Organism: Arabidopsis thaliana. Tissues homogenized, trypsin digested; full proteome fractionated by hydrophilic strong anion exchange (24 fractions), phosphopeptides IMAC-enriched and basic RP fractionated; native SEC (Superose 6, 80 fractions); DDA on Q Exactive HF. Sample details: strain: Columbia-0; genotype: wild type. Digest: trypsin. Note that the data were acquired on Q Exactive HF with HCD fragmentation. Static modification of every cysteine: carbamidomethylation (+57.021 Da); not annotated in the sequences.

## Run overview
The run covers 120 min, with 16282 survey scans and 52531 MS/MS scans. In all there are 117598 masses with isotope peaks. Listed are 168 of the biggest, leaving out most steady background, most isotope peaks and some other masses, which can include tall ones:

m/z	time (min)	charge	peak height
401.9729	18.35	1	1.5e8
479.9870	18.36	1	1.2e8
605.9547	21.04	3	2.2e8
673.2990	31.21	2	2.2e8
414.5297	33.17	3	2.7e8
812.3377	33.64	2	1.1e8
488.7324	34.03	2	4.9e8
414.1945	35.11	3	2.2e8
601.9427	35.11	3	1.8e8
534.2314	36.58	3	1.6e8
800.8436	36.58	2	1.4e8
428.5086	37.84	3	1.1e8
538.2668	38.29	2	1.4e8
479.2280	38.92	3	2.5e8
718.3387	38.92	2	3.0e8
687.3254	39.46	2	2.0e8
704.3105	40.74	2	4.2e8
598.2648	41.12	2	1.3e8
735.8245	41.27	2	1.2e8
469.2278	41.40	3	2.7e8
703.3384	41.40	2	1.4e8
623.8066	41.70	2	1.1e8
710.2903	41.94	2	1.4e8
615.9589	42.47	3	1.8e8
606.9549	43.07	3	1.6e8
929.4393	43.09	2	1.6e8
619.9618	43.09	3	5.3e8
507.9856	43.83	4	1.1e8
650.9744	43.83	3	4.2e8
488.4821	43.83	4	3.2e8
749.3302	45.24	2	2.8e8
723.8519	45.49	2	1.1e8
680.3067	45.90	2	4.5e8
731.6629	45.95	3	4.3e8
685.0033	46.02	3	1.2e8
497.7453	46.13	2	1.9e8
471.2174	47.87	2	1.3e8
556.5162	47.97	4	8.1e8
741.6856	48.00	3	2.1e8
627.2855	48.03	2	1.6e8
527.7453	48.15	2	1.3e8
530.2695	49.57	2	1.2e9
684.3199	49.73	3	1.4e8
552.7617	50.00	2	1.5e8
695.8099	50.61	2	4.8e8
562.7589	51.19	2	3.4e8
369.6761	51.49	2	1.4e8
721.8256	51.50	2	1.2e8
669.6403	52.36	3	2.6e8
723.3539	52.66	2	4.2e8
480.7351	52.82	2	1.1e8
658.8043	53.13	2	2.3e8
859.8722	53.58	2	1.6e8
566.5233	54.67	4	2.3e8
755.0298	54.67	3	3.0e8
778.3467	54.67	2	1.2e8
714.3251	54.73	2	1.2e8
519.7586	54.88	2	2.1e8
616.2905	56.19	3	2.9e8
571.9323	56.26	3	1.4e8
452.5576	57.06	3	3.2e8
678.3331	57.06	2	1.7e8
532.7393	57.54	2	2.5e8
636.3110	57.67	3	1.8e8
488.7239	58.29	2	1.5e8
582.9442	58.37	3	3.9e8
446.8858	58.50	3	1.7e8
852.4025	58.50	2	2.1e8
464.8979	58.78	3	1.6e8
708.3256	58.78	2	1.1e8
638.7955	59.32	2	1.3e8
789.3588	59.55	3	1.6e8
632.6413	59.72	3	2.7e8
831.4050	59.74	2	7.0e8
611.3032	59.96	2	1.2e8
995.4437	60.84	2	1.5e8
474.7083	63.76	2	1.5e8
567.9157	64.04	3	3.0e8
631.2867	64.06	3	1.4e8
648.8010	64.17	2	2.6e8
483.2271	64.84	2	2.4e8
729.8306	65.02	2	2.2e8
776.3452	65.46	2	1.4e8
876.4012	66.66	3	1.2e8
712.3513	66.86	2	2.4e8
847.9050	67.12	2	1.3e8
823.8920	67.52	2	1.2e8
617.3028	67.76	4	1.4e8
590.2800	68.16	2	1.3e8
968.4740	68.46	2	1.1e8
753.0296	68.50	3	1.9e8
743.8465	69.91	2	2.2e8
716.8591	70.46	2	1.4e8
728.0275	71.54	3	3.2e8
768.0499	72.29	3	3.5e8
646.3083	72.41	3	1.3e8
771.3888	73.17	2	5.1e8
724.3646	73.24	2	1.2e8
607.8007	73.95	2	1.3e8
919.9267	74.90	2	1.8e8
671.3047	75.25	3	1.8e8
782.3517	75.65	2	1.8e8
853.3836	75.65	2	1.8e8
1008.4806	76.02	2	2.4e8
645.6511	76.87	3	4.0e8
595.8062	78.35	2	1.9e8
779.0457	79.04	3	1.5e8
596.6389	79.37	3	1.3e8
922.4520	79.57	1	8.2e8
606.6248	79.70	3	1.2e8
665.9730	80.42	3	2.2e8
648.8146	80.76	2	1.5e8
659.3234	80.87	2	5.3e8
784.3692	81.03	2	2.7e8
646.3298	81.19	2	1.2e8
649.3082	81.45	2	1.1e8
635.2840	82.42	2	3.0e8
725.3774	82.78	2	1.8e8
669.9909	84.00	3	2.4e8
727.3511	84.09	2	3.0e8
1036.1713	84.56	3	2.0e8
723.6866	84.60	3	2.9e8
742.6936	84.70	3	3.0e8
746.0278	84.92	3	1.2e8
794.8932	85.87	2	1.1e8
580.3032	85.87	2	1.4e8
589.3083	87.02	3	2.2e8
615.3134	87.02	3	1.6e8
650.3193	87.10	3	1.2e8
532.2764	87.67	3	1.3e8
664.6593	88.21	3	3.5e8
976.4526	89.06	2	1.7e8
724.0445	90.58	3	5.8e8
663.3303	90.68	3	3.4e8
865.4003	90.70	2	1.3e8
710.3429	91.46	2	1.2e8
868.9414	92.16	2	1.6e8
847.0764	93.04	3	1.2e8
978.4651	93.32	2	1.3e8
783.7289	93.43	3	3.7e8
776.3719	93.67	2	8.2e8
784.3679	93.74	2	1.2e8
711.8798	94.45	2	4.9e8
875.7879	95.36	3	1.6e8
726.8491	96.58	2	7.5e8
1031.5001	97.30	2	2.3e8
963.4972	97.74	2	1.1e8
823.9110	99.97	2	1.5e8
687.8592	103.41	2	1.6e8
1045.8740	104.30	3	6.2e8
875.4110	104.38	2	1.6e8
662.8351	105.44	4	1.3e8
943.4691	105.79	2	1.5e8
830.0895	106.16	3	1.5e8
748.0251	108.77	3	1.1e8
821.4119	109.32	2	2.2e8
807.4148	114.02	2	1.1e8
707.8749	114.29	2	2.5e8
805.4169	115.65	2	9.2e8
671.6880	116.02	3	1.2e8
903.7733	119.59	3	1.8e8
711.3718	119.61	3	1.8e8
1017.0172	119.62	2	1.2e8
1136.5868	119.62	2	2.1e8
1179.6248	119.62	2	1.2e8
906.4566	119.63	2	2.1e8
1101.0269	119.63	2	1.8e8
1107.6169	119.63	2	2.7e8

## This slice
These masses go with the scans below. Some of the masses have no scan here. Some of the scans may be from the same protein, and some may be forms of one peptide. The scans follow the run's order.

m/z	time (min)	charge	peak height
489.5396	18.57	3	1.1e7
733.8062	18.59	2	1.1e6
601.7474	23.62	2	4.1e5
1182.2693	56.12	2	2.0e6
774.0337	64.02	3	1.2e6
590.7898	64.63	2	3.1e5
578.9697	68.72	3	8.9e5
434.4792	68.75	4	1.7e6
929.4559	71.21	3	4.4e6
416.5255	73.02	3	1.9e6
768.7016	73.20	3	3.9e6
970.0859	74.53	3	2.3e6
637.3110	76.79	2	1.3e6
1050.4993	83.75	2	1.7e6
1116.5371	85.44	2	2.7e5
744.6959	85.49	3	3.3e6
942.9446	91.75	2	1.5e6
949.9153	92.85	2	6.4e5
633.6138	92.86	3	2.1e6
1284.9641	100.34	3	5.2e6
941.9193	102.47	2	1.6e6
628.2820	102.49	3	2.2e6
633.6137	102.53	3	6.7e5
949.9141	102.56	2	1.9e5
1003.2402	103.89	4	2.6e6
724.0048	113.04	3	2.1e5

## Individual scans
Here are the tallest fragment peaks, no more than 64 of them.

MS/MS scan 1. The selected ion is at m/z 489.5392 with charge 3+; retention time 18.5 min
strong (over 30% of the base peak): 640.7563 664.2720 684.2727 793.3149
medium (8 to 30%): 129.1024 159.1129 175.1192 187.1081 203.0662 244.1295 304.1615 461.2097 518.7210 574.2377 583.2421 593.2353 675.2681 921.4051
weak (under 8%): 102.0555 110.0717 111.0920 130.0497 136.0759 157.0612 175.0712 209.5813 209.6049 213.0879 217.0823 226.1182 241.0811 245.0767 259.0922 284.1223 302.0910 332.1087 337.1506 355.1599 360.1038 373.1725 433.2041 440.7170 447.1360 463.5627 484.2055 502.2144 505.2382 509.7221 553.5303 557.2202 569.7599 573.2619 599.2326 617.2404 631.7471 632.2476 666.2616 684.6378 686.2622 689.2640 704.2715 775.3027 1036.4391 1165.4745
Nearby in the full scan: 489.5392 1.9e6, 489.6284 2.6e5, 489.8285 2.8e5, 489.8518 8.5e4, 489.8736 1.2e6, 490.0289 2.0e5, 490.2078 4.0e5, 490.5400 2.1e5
Fragment annotation: y11²⁺ at 684.2727; y10²⁺ at 640.7563; y6 at 793.3149; y5 at 664.2720; a2 at 159.1129; y9-H2O²⁺ at 574.2377; y2 at 304.1615; y8²⁺ at 518.7210; y9²⁺ at 583.2421; y4 at 593.2353; b2 at 187.1081; y7²⁺ at 461.2097; y1 at 175.1192; internal SD at 203.0662; y11-H2O²⁺ at 675.2681; y7 at 921.4051; internal DK at 244.1295; immonium E at 102.0555; y3 at 433.2041; y8 at 1036.4391; internal SDED at 447.1360; internal DE at 245.0767; y10-NH3²⁺ at 632.2476; internal DE-CO at 217.0823; y6-H2O at 775.3027; internal SD-CO at 175.0712; internal EDK at 373.1725; internal DED at 360.1038; y10-H2O²⁺ at 631.7471; internal EDK-H2O at 355.1599; internal SDE at 332.1087; y8-H2O²⁺ at 509.7221; internal EDKE at 502.2144; b3-H2O at 284.1223; y9 at 1165.4745; internal EE at 259.0922; internal EE-H2O at 241.0811
ID: VSDEDKEACEER (prob. 0.99)
Source protein: Eukaryotic translation initiation factor 2 subunit alpha (EIF2A, Q9FE78)

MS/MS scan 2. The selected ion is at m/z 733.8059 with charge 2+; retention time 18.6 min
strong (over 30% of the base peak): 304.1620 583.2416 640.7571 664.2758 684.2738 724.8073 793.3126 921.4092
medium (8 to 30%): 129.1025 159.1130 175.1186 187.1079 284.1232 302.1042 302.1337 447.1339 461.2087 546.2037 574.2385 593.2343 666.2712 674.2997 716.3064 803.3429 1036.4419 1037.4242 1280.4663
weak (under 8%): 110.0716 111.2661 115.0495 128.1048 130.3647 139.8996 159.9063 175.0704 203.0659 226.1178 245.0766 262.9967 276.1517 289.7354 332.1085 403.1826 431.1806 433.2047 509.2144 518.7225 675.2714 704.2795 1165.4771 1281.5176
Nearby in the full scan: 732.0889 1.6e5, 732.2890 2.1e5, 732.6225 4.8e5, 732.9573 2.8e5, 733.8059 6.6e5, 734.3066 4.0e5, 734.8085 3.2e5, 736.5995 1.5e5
Same neutral mass as scan 1, in a different charge state and at about the same time. Recurring here: that scan's y7, y7²⁺, y8, y8²⁺, y9, y9²⁺, y10²⁺ and y11²⁺.
Fragment annotation: y11²⁺ at 684.2738; y6 at 793.3126; y5 at 664.2758; y2 at 304.1620; y7 at 921.4092; prec-H2O²⁺ at 724.8073; y10²⁺ at 640.7571; y9²⁺ at 583.2416; y8 at 1036.4419; y4 at 593.2343; b5 at 546.2037; internal SDED at 447.1339; b3 at 302.1337; y1 at 175.1186; y7²⁺ at 461.2087; a2 at 159.1130; b2 at 187.1079; b7 at 803.3429; y9-H2O²⁺ at 574.2385; b6 at 674.2997; b3-H2O at 284.1232; internal SDE at 332.1085; b4 at 431.1806; internal DE at 245.0766; y9 at 1165.4771; y3 at 433.2047; y11-H2O²⁺ at 675.2714; y8²⁺ at 518.7225; a4 at 403.1826; internal SD at 203.0659; internal SD-CO at 175.0704
ID: VSDEDKEACEER (prob. 0.99)
Source protein: Eukaryotic translation initiation factor 2 subunit alpha (EIF2A, Q9FE78)

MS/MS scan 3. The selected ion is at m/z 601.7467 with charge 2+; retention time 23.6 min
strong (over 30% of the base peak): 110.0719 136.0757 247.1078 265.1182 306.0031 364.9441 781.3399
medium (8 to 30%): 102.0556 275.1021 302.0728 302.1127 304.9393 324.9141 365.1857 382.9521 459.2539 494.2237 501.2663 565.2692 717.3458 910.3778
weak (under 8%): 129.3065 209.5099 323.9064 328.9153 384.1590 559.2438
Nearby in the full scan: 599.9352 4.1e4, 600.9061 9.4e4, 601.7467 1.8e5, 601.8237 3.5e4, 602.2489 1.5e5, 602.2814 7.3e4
Fragment annotation: a2 at 265.1182; y7 at 781.3399; immonium Y at 136.0757; y7-CH4SO at 717.3458; y5 at 565.2692; b2-H2O at 275.1021; a1 at 102.0556; y8 at 910.3778; y4 at 494.2237; y5-CH4SO at 501.2663; y3 at 365.1857
ID: EYESEAEAM[Oxidation]K (prob. 0.99)
Source protein: Uncharacterized TPR repeat-containing protein At1g05150 (At1g05150, O23052)

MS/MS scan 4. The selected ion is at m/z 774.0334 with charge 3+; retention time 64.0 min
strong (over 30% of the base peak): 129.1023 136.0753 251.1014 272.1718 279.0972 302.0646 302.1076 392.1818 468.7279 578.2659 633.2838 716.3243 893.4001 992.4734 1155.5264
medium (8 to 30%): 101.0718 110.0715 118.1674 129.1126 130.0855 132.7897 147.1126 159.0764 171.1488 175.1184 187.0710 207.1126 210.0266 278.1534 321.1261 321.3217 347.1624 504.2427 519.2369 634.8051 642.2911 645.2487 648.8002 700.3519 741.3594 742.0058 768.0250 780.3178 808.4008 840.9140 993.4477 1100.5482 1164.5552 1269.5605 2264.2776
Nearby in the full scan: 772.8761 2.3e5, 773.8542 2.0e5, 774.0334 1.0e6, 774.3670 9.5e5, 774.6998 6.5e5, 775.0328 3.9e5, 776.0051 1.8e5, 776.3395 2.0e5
Fragment annotation: y7 at 893.4001; immonium Y at 136.0753; b8²⁺ at 468.7279; y5 at 633.2838; y6-CH4SO at 716.3243; prec-H2O³⁺ at 768.0250; y6 at 780.3178; b2 at 187.0710; b12-H2O²⁺ at 648.8002; y4 at 504.2427; y10 at 1164.5552; immonium Q at 101.0718; b7 at 808.4008; y1 at 175.1184; immonium H at 110.0715; a2 at 159.0764; immonium R at 129.1126
ID: DADKLQHQGYGTLLM[Oxidation]EEAER (prob. 0.90)
Source protein: Elongator complex protein 3 (HAG3, Q93ZR1)

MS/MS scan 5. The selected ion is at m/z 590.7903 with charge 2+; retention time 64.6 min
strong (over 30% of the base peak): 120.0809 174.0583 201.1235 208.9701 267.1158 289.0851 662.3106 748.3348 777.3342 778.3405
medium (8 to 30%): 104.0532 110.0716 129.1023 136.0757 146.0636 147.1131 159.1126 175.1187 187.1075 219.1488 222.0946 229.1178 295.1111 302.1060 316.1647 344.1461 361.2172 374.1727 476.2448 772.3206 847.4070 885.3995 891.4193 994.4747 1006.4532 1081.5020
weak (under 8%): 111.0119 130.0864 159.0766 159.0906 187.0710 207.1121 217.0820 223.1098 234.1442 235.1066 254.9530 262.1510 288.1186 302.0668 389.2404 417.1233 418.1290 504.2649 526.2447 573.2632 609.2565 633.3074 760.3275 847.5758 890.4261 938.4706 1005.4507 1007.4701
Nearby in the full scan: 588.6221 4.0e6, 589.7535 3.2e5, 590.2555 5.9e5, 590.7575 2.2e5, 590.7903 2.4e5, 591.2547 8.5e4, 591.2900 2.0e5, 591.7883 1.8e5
Fragment annotation: immonium F at 120.0809; y6 at 748.3348; y7 at 847.4070; y8 at 994.4747; y9 at 1081.5020; b2 at 187.1075; b3-H2O at 316.1647; y1-H2O at 129.1023; a2 at 159.1126; y1 at 147.1131; y1-NH3 at 130.0864; y5 at 633.3074; y4 at 504.2649; y3 at 389.2404
ID: VSFVDEDLEK (prob. 0.99)
Source protein: RNA-dependent RNA polymerase 1 (RDR1, Q9LQV2)

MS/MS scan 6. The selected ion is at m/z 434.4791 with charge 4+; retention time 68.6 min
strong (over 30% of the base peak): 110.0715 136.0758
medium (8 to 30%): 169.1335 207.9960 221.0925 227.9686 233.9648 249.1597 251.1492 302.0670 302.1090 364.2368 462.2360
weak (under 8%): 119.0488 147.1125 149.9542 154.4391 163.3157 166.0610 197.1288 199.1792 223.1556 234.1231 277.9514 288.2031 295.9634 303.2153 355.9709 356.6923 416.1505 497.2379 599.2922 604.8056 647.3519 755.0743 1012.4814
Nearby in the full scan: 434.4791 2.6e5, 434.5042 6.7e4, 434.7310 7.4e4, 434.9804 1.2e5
Fragment annotation: immonium Y at 136.0758; immonium H at 110.0715; internal LH at 251.1492; a2 at 249.1597; internal PV-CO at 169.1335; internal LLH at 364.2368; y3 at 462.2360; internal PVAND at 497.2379; internal LH-CO at 223.1556; y4 at 599.2922; y10²⁺ at 604.8056; y5²⁺ at 356.6923; y8 at 1012.4814; y1 at 147.1125; internal PV at 197.1288
ID: YLLHPVANDIHWEK (prob. 0.90)
Source protein: SWIM-type domain-containing protein (C24_LOCUS3990, A0A5S9WQD1)

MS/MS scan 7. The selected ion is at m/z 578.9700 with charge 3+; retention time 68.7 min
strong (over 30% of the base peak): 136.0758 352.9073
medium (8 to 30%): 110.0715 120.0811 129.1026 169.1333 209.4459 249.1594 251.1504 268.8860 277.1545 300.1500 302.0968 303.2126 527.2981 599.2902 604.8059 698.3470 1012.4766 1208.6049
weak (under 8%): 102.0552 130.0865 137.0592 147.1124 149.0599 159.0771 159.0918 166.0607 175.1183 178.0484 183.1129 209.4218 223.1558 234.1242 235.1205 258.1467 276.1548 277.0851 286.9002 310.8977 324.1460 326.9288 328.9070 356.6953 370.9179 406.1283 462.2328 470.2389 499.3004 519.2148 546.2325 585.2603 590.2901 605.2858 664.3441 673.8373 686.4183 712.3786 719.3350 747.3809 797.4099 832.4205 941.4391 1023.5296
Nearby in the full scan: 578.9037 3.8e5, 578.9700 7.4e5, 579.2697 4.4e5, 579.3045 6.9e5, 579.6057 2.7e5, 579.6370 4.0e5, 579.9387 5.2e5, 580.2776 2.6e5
The same neutral mass as scan 6, in a different charge state and at about the same time. Shared peaks include scan 6's y1, y3, y4, y5²⁺, y8 and y10²⁺.
Fragment annotation: immonium Y at 136.0758; immonium H at 110.0715; a2 at 249.1594; y4 at 599.2902; b2 at 277.1545; y10²⁺ at 604.8059; y10 at 1208.6049; y1-H2O at 129.1026; y8 at 1012.4766; b4 at 527.2981; y4²⁺ at 300.1500; y3 at 462.2328; immonium W at 159.0918; y1 at 147.1124; b9 at 1023.5296; y2 at 276.1548; y1-NH3 at 130.0865; immonium E at 102.0552; y5 at 712.3786; y5²⁺ at 356.6953; a4 at 499.3004; y2-H2O at 258.1467; y7 at 941.4391
ID: YLLHPVANDIHWEK (prob. 0.99)
Source protein: SWIM-type domain-containing protein (C24_LOCUS3990, A0A5S9WQD1)
Probable co-eluting peptide: M[Oxidation]EELYQQVLDGHEK, charge 3, m/z 578.94; its peaks: b2 at 277.0851; b3 at 406.1283; y4 at 470.2389; b4 at 519.2148; y5 at 585.2603; y6 at 698.3470; y7 at 797.4099

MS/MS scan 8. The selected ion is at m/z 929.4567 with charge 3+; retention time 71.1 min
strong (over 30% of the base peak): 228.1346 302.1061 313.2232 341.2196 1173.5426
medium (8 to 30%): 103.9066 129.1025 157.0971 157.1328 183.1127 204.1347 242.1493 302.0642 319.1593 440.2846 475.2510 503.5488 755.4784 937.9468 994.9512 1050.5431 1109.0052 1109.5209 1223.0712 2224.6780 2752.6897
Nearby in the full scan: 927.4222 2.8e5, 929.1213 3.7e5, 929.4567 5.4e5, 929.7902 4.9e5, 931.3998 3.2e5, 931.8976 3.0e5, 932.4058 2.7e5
Fragment annotation: b3 at 228.1346; a4 at 313.2232; b4 at 341.2196; y22²⁺ at 1173.5426; y19²⁺ at 994.9512; y23²⁺ at 1223.0712; internal GAI at 242.1493; y5 at 475.2510; y3 at 319.1593; y2 at 204.1347; a2 at 129.1025; y21²⁺ at 1109.0052; b2 at 157.0971; b5 at 440.2846; y18²⁺ at 937.9468
ID: VGAIVEDINQSADVENEGLNKDGVDGK at M+1 (prob. 0.90)
Source protein: 4'-phosphopantetheinyl transferase domain protein (At2g02770, F4IRA7)

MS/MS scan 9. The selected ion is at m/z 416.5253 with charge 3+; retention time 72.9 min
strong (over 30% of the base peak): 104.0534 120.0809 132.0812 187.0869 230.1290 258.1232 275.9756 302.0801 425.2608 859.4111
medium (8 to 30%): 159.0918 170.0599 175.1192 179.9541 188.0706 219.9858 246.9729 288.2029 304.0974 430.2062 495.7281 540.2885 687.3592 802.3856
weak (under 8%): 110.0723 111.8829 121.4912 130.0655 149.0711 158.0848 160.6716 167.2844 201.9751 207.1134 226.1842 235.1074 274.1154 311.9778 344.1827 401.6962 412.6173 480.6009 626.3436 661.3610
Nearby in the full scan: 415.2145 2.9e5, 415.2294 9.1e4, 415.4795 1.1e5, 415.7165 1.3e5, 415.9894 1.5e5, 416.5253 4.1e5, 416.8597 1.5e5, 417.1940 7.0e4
Fragment annotation: a2 at 230.1290; y7 at 859.4111; y3 at 425.2608; b2 at 258.1232; immonium M at 104.0534; immonium F at 120.0809; immonium W at 159.0918; y1 at 175.1192; y7²⁺ at 430.2062; y4 at 540.2885; y2 at 288.2029; y5 at 687.3592; y8²⁺ at 495.7281; internal MGD at 304.0974; y6 at 802.3856; y6²⁺ at 401.6962; y5²⁺ at 344.1827; immonium H at 110.0723
ID: AWMGDFDHIR (prob. 0.99)
Source protein: RNA-dependent RNA polymerase 1 (RDR1, Q9LQV2)

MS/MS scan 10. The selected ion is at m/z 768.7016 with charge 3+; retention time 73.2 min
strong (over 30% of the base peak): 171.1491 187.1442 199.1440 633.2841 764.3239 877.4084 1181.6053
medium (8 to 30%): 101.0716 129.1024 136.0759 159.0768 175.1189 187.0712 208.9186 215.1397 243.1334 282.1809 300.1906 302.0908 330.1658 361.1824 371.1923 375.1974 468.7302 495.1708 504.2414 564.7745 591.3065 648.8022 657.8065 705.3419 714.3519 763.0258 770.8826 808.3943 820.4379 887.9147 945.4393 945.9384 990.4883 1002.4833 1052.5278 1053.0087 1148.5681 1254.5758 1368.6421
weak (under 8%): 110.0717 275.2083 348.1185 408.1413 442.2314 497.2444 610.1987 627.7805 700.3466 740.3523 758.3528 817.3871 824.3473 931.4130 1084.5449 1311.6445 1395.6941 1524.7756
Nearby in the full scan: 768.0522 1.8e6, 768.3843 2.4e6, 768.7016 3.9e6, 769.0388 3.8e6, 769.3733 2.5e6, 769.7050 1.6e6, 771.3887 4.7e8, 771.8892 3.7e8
Against scan 4, the neutral mass is about 16.00 Da lighter. Recurring here: that scan's b2, b7, b8²⁺, y1, y4 and y5. Shifted by that mass: scan 4's y6 to 764.3239, y7 to 877.4084, y10 to 1148.5681.
Fragment annotation: y6 at 764.3239; y7 at 877.4084; y5 at 633.2841; immonium Y at 136.0759; y10 at 1148.5681; y8 at 990.4883; y1 at 175.1189; b12²⁺ at 657.8065; b8²⁺ at 468.7302; b12-H2O²⁺ at 648.8022; y12 at 1368.6421; y4 at 504.2414; a2 at 159.0768; b13²⁺ at 714.3519; b13-H2O²⁺ at 705.3419; b2 at 187.0712; b7 at 808.3943; immonium Q at 101.0716; y3 at 375.1974; b14²⁺ at 770.8826; prec-NH3³⁺ at 763.0258; b9²⁺ at 497.2444; y14²⁺ at 817.3871; immonium H at 110.0717
ID: DADKLQHQGYGTLLMEEAER (prob. 0.99)
Source protein: Elongator complex protein 3 (HAG3, Q93ZR1)
Probable co-eluting peptide: VVTIDSYEDVPTYSEESLKK, charge 3, m/z 768.05; its peaks: b2 at 199.1440; y2 at 275.2083; b3 at 300.1906; y7 at 820.4379; y9 at 1084.5449; y10 at 1181.6053; y12 at 1395.6941

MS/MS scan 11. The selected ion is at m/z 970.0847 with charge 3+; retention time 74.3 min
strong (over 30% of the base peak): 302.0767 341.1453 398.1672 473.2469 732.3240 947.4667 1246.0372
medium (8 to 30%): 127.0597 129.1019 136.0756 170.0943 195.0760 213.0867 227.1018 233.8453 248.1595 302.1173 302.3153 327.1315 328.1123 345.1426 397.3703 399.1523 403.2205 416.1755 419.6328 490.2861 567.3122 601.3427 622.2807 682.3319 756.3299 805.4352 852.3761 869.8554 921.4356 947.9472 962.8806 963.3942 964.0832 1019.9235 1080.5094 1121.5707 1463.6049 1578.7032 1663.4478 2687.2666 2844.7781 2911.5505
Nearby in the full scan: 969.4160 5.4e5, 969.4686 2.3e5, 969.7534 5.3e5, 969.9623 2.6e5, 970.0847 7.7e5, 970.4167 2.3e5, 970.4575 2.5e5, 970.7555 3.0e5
Fragment annotation: y4 at 473.2469; internal PEN at 341.1453; y12²⁺ at 732.3240; b4-H2O at 398.1672; y21²⁺ at 1246.0372; b8-NH3 at 852.3761; b4 at 416.1755; b3-NH3 at 328.1123; y14²⁺ at 869.8554; b3 at 345.1426; immonium Y at 136.0756; y7 at 805.4352; b3-H2O at 327.1315; y16²⁺ at 962.8806; internal PE at 227.1018; y5 at 601.3427; b2-NH3 at 213.0867; internal PENII at 567.3122; b4-NH3 at 399.1523; y10²⁺ at 622.2807; y7²⁺ at 403.2205
ID: QTDAPENIIDACN[Deamidated]GYYCDGFKPNSR at M+2 (prob. 0.90)
Source protein: Beta-galactosidase 9 (BGAL9, Q9SCV3)

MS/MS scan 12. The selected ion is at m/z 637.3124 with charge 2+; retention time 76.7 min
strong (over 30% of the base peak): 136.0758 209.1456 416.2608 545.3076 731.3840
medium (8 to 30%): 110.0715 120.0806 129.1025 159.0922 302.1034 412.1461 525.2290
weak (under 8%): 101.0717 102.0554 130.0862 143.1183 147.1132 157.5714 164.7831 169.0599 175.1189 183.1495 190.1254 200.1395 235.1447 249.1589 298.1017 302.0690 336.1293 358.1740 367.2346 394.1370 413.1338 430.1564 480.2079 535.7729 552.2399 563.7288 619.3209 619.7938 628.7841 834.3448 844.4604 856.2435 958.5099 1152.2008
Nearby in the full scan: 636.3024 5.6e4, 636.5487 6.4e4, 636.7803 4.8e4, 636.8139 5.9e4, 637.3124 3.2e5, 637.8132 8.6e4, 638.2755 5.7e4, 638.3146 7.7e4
Fragment annotation: y6 at 731.3840; y5 at 545.3076; y4 at 416.2608; b4-H2O at 412.1461; b5-H2O at 525.2290; immonium W at 159.0922; a1 at 102.0554; y1 at 175.1189; y8 at 958.5099; b3-H2O at 298.1017; b4 at 430.1564; b4-NH3 at 413.1338; b2-H2O at 169.0599; y7 at 844.4604
ID: EGENIWEGALR (prob. 0.99)
Source protein: Nudix hydrolase 6 (NUDT6, Q9SJC4)

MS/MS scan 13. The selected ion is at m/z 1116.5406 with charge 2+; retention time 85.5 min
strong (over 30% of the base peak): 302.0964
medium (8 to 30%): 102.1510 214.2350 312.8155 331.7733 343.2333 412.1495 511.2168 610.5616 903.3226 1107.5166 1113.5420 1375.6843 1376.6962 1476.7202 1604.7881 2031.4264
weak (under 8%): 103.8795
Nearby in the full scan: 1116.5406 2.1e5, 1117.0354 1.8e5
Fragment annotation: b6-H2O at 511.2168; y12 at 1476.7202; y3 at 343.2333; b5-H2O at 412.1495; y13 at 1604.7881; y11 isotope at 1376.6962; y11 at 1375.6843; y9 at 1113.5420; prec-H2O²⁺ at 1107.5166
ID: EGGADVVQTYVFWNGHEPVK (prob. 0.90)
Source protein: Beta-galactosidase 9 (BGAL9, Q9SCV3)

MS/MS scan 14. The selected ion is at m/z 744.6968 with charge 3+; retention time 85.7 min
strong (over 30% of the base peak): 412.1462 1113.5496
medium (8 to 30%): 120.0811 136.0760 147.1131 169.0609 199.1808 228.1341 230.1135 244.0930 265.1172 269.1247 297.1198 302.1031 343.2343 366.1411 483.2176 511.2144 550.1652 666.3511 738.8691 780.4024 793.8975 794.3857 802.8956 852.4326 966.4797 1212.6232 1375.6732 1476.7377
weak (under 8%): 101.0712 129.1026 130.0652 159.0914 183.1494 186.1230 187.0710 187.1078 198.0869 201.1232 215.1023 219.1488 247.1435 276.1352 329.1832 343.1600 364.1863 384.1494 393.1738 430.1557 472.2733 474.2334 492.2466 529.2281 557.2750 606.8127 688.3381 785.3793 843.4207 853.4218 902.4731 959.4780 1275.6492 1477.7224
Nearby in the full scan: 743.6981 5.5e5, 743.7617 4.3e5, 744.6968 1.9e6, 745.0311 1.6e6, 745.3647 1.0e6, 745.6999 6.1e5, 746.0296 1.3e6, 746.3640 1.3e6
The same neutral mass as scan 13, in a different charge state and at about the same time. Shared peaks include that scan's y3, y9, y11 and y12.
Fragment annotation: b5-H2O at 412.1462; y9 at 1113.5496; b4-H2O at 297.1198; b3 at 244.0930; y3 at 343.2343; immonium F at 120.0811; y14²⁺ at 852.4326; b6-H2O at 511.2144; y8 at 966.4797; y10 at 1212.6232; y7 at 780.4024; immonium Y at 136.0760; y13-NH3²⁺ at 794.3857; y13²⁺ at 802.8956; internal VQ at 228.1341; y12 at 1476.7377; y1 at 147.1131; b2-H2O at 169.0609; y13-H2O²⁺ at 793.8975; y11 at 1375.6732; y12²⁺ at 738.8691; internal TY at 265.1172; y6 at 666.3511; internal QT at 230.1135; y9²⁺ at 557.2750; y1-H2O at 129.1026; internal VQTY at 492.2466; y11²⁺ at 688.3381; internal VF at 247.1435; y16²⁺ at 959.4780; internal DV-CO at 187.1078; internal DV at 215.1023; internal VF-CO at 219.1488; b2 at 187.0710; y4 at 472.2733; internal VQT at 329.1832; immonium W at 159.0914; internal GADV at 343.1600; y10²⁺ at 606.8127; y14-H2O²⁺ at 843.4207; immonium Q at 101.0712; internal TYV at 364.1863; b6 at 529.2281; b5 at 430.1557
ID: EGGADVVQTYVFWNGHEPVK (prob. 0.99)
Source protein: Beta-galactosidase 9 (BGAL9, Q9SCV3)

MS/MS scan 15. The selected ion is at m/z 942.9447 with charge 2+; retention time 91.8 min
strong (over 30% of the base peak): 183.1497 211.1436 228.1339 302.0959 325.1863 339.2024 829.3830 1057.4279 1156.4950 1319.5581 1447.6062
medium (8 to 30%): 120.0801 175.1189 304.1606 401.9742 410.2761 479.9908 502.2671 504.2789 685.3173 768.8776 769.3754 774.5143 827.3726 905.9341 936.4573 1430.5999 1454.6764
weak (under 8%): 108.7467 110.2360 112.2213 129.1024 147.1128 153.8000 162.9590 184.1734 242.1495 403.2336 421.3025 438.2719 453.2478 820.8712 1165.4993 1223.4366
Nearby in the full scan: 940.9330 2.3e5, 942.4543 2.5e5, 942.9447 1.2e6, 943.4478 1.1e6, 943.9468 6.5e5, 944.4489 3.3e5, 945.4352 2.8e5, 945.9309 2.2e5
Fragment annotation: y10 at 1319.5581; internal PLQ at 339.2024; y13²⁺ at 829.3830; y9 at 1156.4950; y8 at 1057.4279; b2 at 228.1339; internal PL-CO at 183.1497; y11 at 1447.6062; internal PL at 211.1436; b3 at 325.1863; y1 at 175.1189; internal PLQY at 502.2671; y11-NH3 at 1430.5999; y2 at 304.1606; y6 at 827.3726; y4 at 504.2789; a4 at 410.2761; y3 at 403.2336; y13-NH3²⁺ at 820.8712; internal NPLQ at 453.2478; internal LQ at 242.1495; b4 at 438.2719
ID: INPLQYVDDCYTVER (prob. 0.99)
Source protein: SWIM-type domain-containing protein (C24_LOCUS3990, A0A5S9WQD1)

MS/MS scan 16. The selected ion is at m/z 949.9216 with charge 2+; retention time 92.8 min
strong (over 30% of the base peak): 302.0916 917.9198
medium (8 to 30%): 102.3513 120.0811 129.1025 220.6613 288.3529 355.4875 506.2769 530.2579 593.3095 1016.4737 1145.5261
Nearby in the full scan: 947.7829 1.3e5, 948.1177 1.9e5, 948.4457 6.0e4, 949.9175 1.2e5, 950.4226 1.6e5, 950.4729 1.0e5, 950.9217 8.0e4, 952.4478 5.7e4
Fragment annotation: prec-CH4SO²⁺ at 917.9198; immonium F at 120.0811; y9 at 1145.5261; y5 at 593.3095; y4 at 506.2769; y8 at 1016.4737
ID: DM[Oxidation]ESFKEFFESPSFR (prob. 0.90)
Source protein: Elongator complex protein 3 (HAG3, Q93ZR1)

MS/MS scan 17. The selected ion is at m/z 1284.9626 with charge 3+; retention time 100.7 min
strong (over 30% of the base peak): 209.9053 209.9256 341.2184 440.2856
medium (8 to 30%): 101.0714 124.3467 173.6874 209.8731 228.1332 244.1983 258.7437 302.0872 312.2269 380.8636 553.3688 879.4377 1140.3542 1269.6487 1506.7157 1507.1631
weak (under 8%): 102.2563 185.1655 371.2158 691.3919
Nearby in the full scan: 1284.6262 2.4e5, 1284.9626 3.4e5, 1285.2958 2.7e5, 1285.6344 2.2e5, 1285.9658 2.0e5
Fragment annotation: b4 at 341.2184; b5 at 440.2856; y12 at 1269.6487; immonium Q at 101.0714; b3 at 228.1332
ID: VGAIVEDINQSADVENEGLNKDGVDGKYADEATTSVK at M+2 (prob. 0.50)
Source protein: 4'-phosphopantetheinyl transferase domain protein (At2g02770, F4IRA7), if the peptide is right

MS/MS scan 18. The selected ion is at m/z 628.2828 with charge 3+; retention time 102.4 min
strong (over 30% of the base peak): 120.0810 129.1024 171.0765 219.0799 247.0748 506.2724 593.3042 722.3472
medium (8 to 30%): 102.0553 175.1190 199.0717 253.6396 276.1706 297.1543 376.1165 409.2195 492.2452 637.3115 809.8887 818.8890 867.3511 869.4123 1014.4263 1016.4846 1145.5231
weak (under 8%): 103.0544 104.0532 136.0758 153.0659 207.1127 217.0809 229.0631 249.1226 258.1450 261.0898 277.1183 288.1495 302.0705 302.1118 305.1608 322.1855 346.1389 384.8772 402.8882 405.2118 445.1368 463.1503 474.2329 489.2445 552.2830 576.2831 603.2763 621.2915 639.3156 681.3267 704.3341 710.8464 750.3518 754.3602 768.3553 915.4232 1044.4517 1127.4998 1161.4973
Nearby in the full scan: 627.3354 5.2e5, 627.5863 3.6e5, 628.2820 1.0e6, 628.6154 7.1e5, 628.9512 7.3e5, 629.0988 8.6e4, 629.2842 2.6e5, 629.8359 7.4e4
Compared with scan 16, this peptide measures about 16.00 Da lighter. Recurring here: scan 16's y4, y5, y8 and y9.
Fragment annotation: a2 at 219.0799; immonium F at 120.0810; y4 at 506.2724; y5 at 593.3042; y6 at 722.3472; b2 at 247.0748; y4²⁺ at 253.6396; y7 at 869.4123; y8 at 1016.4846; y9 at 1145.5231; b8 at 1014.4263; immonium E at 102.0553; y13²⁺ at 818.8890; y3 at 409.2195; b7 at 867.3511; y1 at 175.1190; y10²⁺ at 637.3115; y13-H2O²⁺ at 809.8887; internal ESFK at 492.2452; b3 at 376.1165; internal ES-H2O at 199.0717; internal FK at 276.1706; y5²⁺ at 297.1543; internal EF at 277.1183; y6-H2O at 704.3341; y12²⁺ at 754.3602; internal ES at 217.0809; internal EF-CO at 249.1226; y4-NH3 at 489.2445; immonium M at 104.0532; internal FKE at 405.2118; b4-H2O at 445.1368; y9-H2O at 1127.4998; y2 at 322.1855; b9 at 1161.4973; y5-NH3 at 576.2831; b2-H2O at 229.0631; y2-NH3 at 305.1608; internal ME at 261.0898; y11²⁺ at 710.8464; internal FKEF at 552.2830; b4 at 463.1503; y5-H2O²⁺ at 288.1495; internal KE at 258.1450
ID: DMESFKEFFESPSFR (prob. 0.99)
Source protein: Elongator complex protein 3 (HAG3, Q93ZR1)

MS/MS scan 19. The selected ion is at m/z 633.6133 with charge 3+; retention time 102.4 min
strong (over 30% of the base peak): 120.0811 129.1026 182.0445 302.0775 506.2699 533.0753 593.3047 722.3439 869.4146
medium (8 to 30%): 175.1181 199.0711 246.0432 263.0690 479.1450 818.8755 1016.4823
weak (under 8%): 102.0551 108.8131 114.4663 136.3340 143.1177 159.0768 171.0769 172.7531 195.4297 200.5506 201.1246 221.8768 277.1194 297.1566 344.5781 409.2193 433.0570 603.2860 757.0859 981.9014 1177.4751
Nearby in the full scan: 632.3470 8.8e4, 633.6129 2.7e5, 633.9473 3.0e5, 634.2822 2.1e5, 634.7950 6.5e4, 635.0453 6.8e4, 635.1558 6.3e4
The same neutral mass as scan 16, in a different charge state, but 10 min later. Recurring here: that scan's y4, y5 and y8.
Fragment annotation: immonium F at 120.0811; y4 at 506.2699; y5 at 593.3047; y6 at 722.3439; y7 at 869.4146; b2 at 263.0690; y8 at 1016.4823; b2-CH4SO at 199.0711; y13²⁺ at 818.8755; y1 at 175.1181; b4 at 479.1450; y5²⁺ at 297.1566; b9 at 1177.4751; y3 at 409.2193; internal EF at 277.1194; immonium E at 102.0551
ID: DM[Oxidation]ESFKEFFESPSFR (prob. 0.99)
Source protein: Elongator complex protein 3 (HAG3, Q93ZR1)

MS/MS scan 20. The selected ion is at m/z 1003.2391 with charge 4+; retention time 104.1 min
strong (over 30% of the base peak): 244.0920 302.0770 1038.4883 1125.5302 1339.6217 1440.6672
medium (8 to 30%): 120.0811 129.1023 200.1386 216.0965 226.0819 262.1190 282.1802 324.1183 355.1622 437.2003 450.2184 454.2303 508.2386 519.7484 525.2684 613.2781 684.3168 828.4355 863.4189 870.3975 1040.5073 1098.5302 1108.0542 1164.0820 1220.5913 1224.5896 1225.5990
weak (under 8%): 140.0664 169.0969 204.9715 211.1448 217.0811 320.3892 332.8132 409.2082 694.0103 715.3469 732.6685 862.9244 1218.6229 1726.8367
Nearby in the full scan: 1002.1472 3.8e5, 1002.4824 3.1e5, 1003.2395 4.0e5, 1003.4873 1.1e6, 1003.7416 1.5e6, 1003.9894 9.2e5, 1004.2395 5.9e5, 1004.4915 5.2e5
Fragment annotation: y9 at 1038.4883; y10 at 1125.5302; y13 at 1440.6672; b2 at 244.0920; y12 at 1339.6217; b19-NH3²⁺ at 1040.5073; y6 at 684.3168; a2 at 216.0965; immonium F at 120.0811; internal PEQ at 355.1622; y11 isotope at 1225.5990; b4 at 454.2303; y9²⁺ at 519.7484; y11 at 1224.5896; b5 at 525.2684; y5 at 613.2781; b3-NH3 at 324.1183; b22-NH3²⁺ at 1220.5913; internal FN at 262.1190; b2-H2O at 226.0819; y4 at 450.2184; b16-NH3²⁺ at 863.4189; b4-NH3 at 437.2003; internal PLA at 282.1802; y1-H2O at 129.1023; b5-NH3 at 508.2386; y7 at 870.3975; b20²⁺ at 1098.5302; internal AP at 169.0969; internal PL at 211.1448; internal TD at 217.0811; b16-H2O²⁺ at 862.9244
ID: QDPLAPQAVFHSHSNIPEQVFNITDVSPAWAYSSEK (prob. 0.90)
Source protein: Calmodulin-binding transcription activator 6 (CAMTA6, Q9LSP8)

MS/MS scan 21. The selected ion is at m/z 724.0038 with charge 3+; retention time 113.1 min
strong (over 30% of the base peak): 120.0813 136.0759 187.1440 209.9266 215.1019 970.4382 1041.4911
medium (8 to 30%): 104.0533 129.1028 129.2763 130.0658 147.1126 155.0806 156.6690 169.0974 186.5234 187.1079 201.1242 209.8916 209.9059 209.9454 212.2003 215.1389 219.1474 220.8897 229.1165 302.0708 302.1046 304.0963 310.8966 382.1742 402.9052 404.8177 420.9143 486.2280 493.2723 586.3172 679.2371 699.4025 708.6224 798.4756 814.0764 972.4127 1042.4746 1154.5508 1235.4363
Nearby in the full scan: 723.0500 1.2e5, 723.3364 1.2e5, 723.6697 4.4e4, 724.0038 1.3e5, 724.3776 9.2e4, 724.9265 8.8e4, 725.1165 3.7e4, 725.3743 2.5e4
Fragment annotation: y9 at 970.4382; immonium Y at 136.0759; b2 at 215.1019; immonium F at 120.0813; y1-H2O at 129.1028; immonium M at 104.0533; internal DMG at 304.0963; y11 at 1154.5508; y1 at 147.1126; a2 at 187.1079; y4 at 486.2280; internal FYA at 382.1742
ID: VDMGMFYAVIAPLCGGHSDK at M+2 (prob. 0.90)
Source protein: Uncharacterized TPR repeat-containing protein At1g05150 (At1g05150, O23052)

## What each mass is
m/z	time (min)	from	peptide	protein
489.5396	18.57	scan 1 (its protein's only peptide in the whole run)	VSDEDKEACEER	EIF2A (rests on one peptide)
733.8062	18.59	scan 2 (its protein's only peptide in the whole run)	VSDEDKEACEER	EIF2A (rests on one peptide)
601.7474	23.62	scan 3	EYESEAEAM[Oxidation]K	At1g05150
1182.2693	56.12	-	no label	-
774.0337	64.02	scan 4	DADKLQHQGYGTLLM[Oxidation]EEAER	HAG3
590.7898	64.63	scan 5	VSFVDEDLEK	RDR1
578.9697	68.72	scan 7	YLLHPVANDIHWEK	SWIM-type domain-containing protein (A0A5S9WQD1)
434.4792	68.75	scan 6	YLLHPVANDIHWEK	SWIM-type domain-containing protein (A0A5S9WQD1)
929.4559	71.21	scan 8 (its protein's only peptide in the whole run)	VGAIVEDINQSADVENEGLNKDGVDGK at M+1	4'-phosphopantetheinyl transferase domain protein (F4IRA7) (rests on one peptide)
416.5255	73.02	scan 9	AWMGDFDHIR	RDR1
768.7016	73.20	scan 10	DADKLQHQGYGTLLMEEAER	HAG3
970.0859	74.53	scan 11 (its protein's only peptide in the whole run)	QTDAPENIIDACN[Deamidated]GYYCDGFKPNSR at M+2	BGAL9 (rests on one peptide)
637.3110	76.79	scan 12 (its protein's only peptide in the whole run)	EGENIWEGALR	NUDT6 (rests on one peptide)
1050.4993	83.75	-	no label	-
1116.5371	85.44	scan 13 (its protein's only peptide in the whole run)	EGGADVVQTYVFWNGHEPVK	BGAL9 (rests on one peptide)
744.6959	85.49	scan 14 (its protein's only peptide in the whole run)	EGGADVVQTYVFWNGHEPVK	BGAL9 (rests on one peptide)
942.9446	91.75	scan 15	INPLQYVDDCYTVER	SWIM-type domain-containing protein (A0A5S9WQD1)
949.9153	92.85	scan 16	DM[Oxidation]ESFKEFFESPSFR	HAG3
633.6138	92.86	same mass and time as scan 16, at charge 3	DM[Oxidation]ESFKEFFESPSFR	HAG3
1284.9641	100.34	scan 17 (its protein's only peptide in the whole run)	VGAIVEDINQSADVENEGLNKDGVDGKYADEATTSVK at M+2 (uncertain)	4'-phosphopantetheinyl transferase domain protein (F4IRA7), if the peptide is right (rests on one peptide)
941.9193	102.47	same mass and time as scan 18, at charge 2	DMESFKEFFESPSFR	HAG3
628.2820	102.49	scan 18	DMESFKEFFESPSFR	HAG3
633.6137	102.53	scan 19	DM[Oxidation]ESFKEFFESPSFR	HAG3
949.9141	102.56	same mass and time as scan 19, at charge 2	DM[Oxidation]ESFKEFFESPSFR	HAG3
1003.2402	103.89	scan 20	QDPLAPQAVFHSHSNIPEQVFNITDVSPAWAYSSEK	CAMTA6
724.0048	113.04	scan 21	VDMGMFYAVIAPLCGGHSDK at M+2	At1g05150

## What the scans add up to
- Scans 3 and 21: 2 peptides of Uncharacterized TPR repeat-containing protein At1g05150 (At1g05150, O23052). These scans cover residues 620-639 and 782-791 of its 808 residues.
- Scans 4, 10, 16, 18 and 19: 2 peptides of Elongator complex protein 3 (HAG3, Q93ZR1). These scans cover residues 315-329 and 506-525 of its 565 residues.
- Scans 5 and 9: 2 peptides of RNA-dependent RNA polymerase 1 (RDR1, Q9LQV2). These scans cover residues 404-413 and 481-490 of its 1107 residues.
- Scans 6, 7 and 15: 2 peptides of SWIM-type domain-containing protein (C24_LOCUS3990, A0A5S9WQD1). These scans cover residues 131-144 and 736-750 of its 838 residues.
- Scans 11, 13 and 14: 2 peptides of Beta-galactosidase 9 (BGAL9, Q9SCV3). These scans cover residues 78-97 and 231-255 of its 887 residues.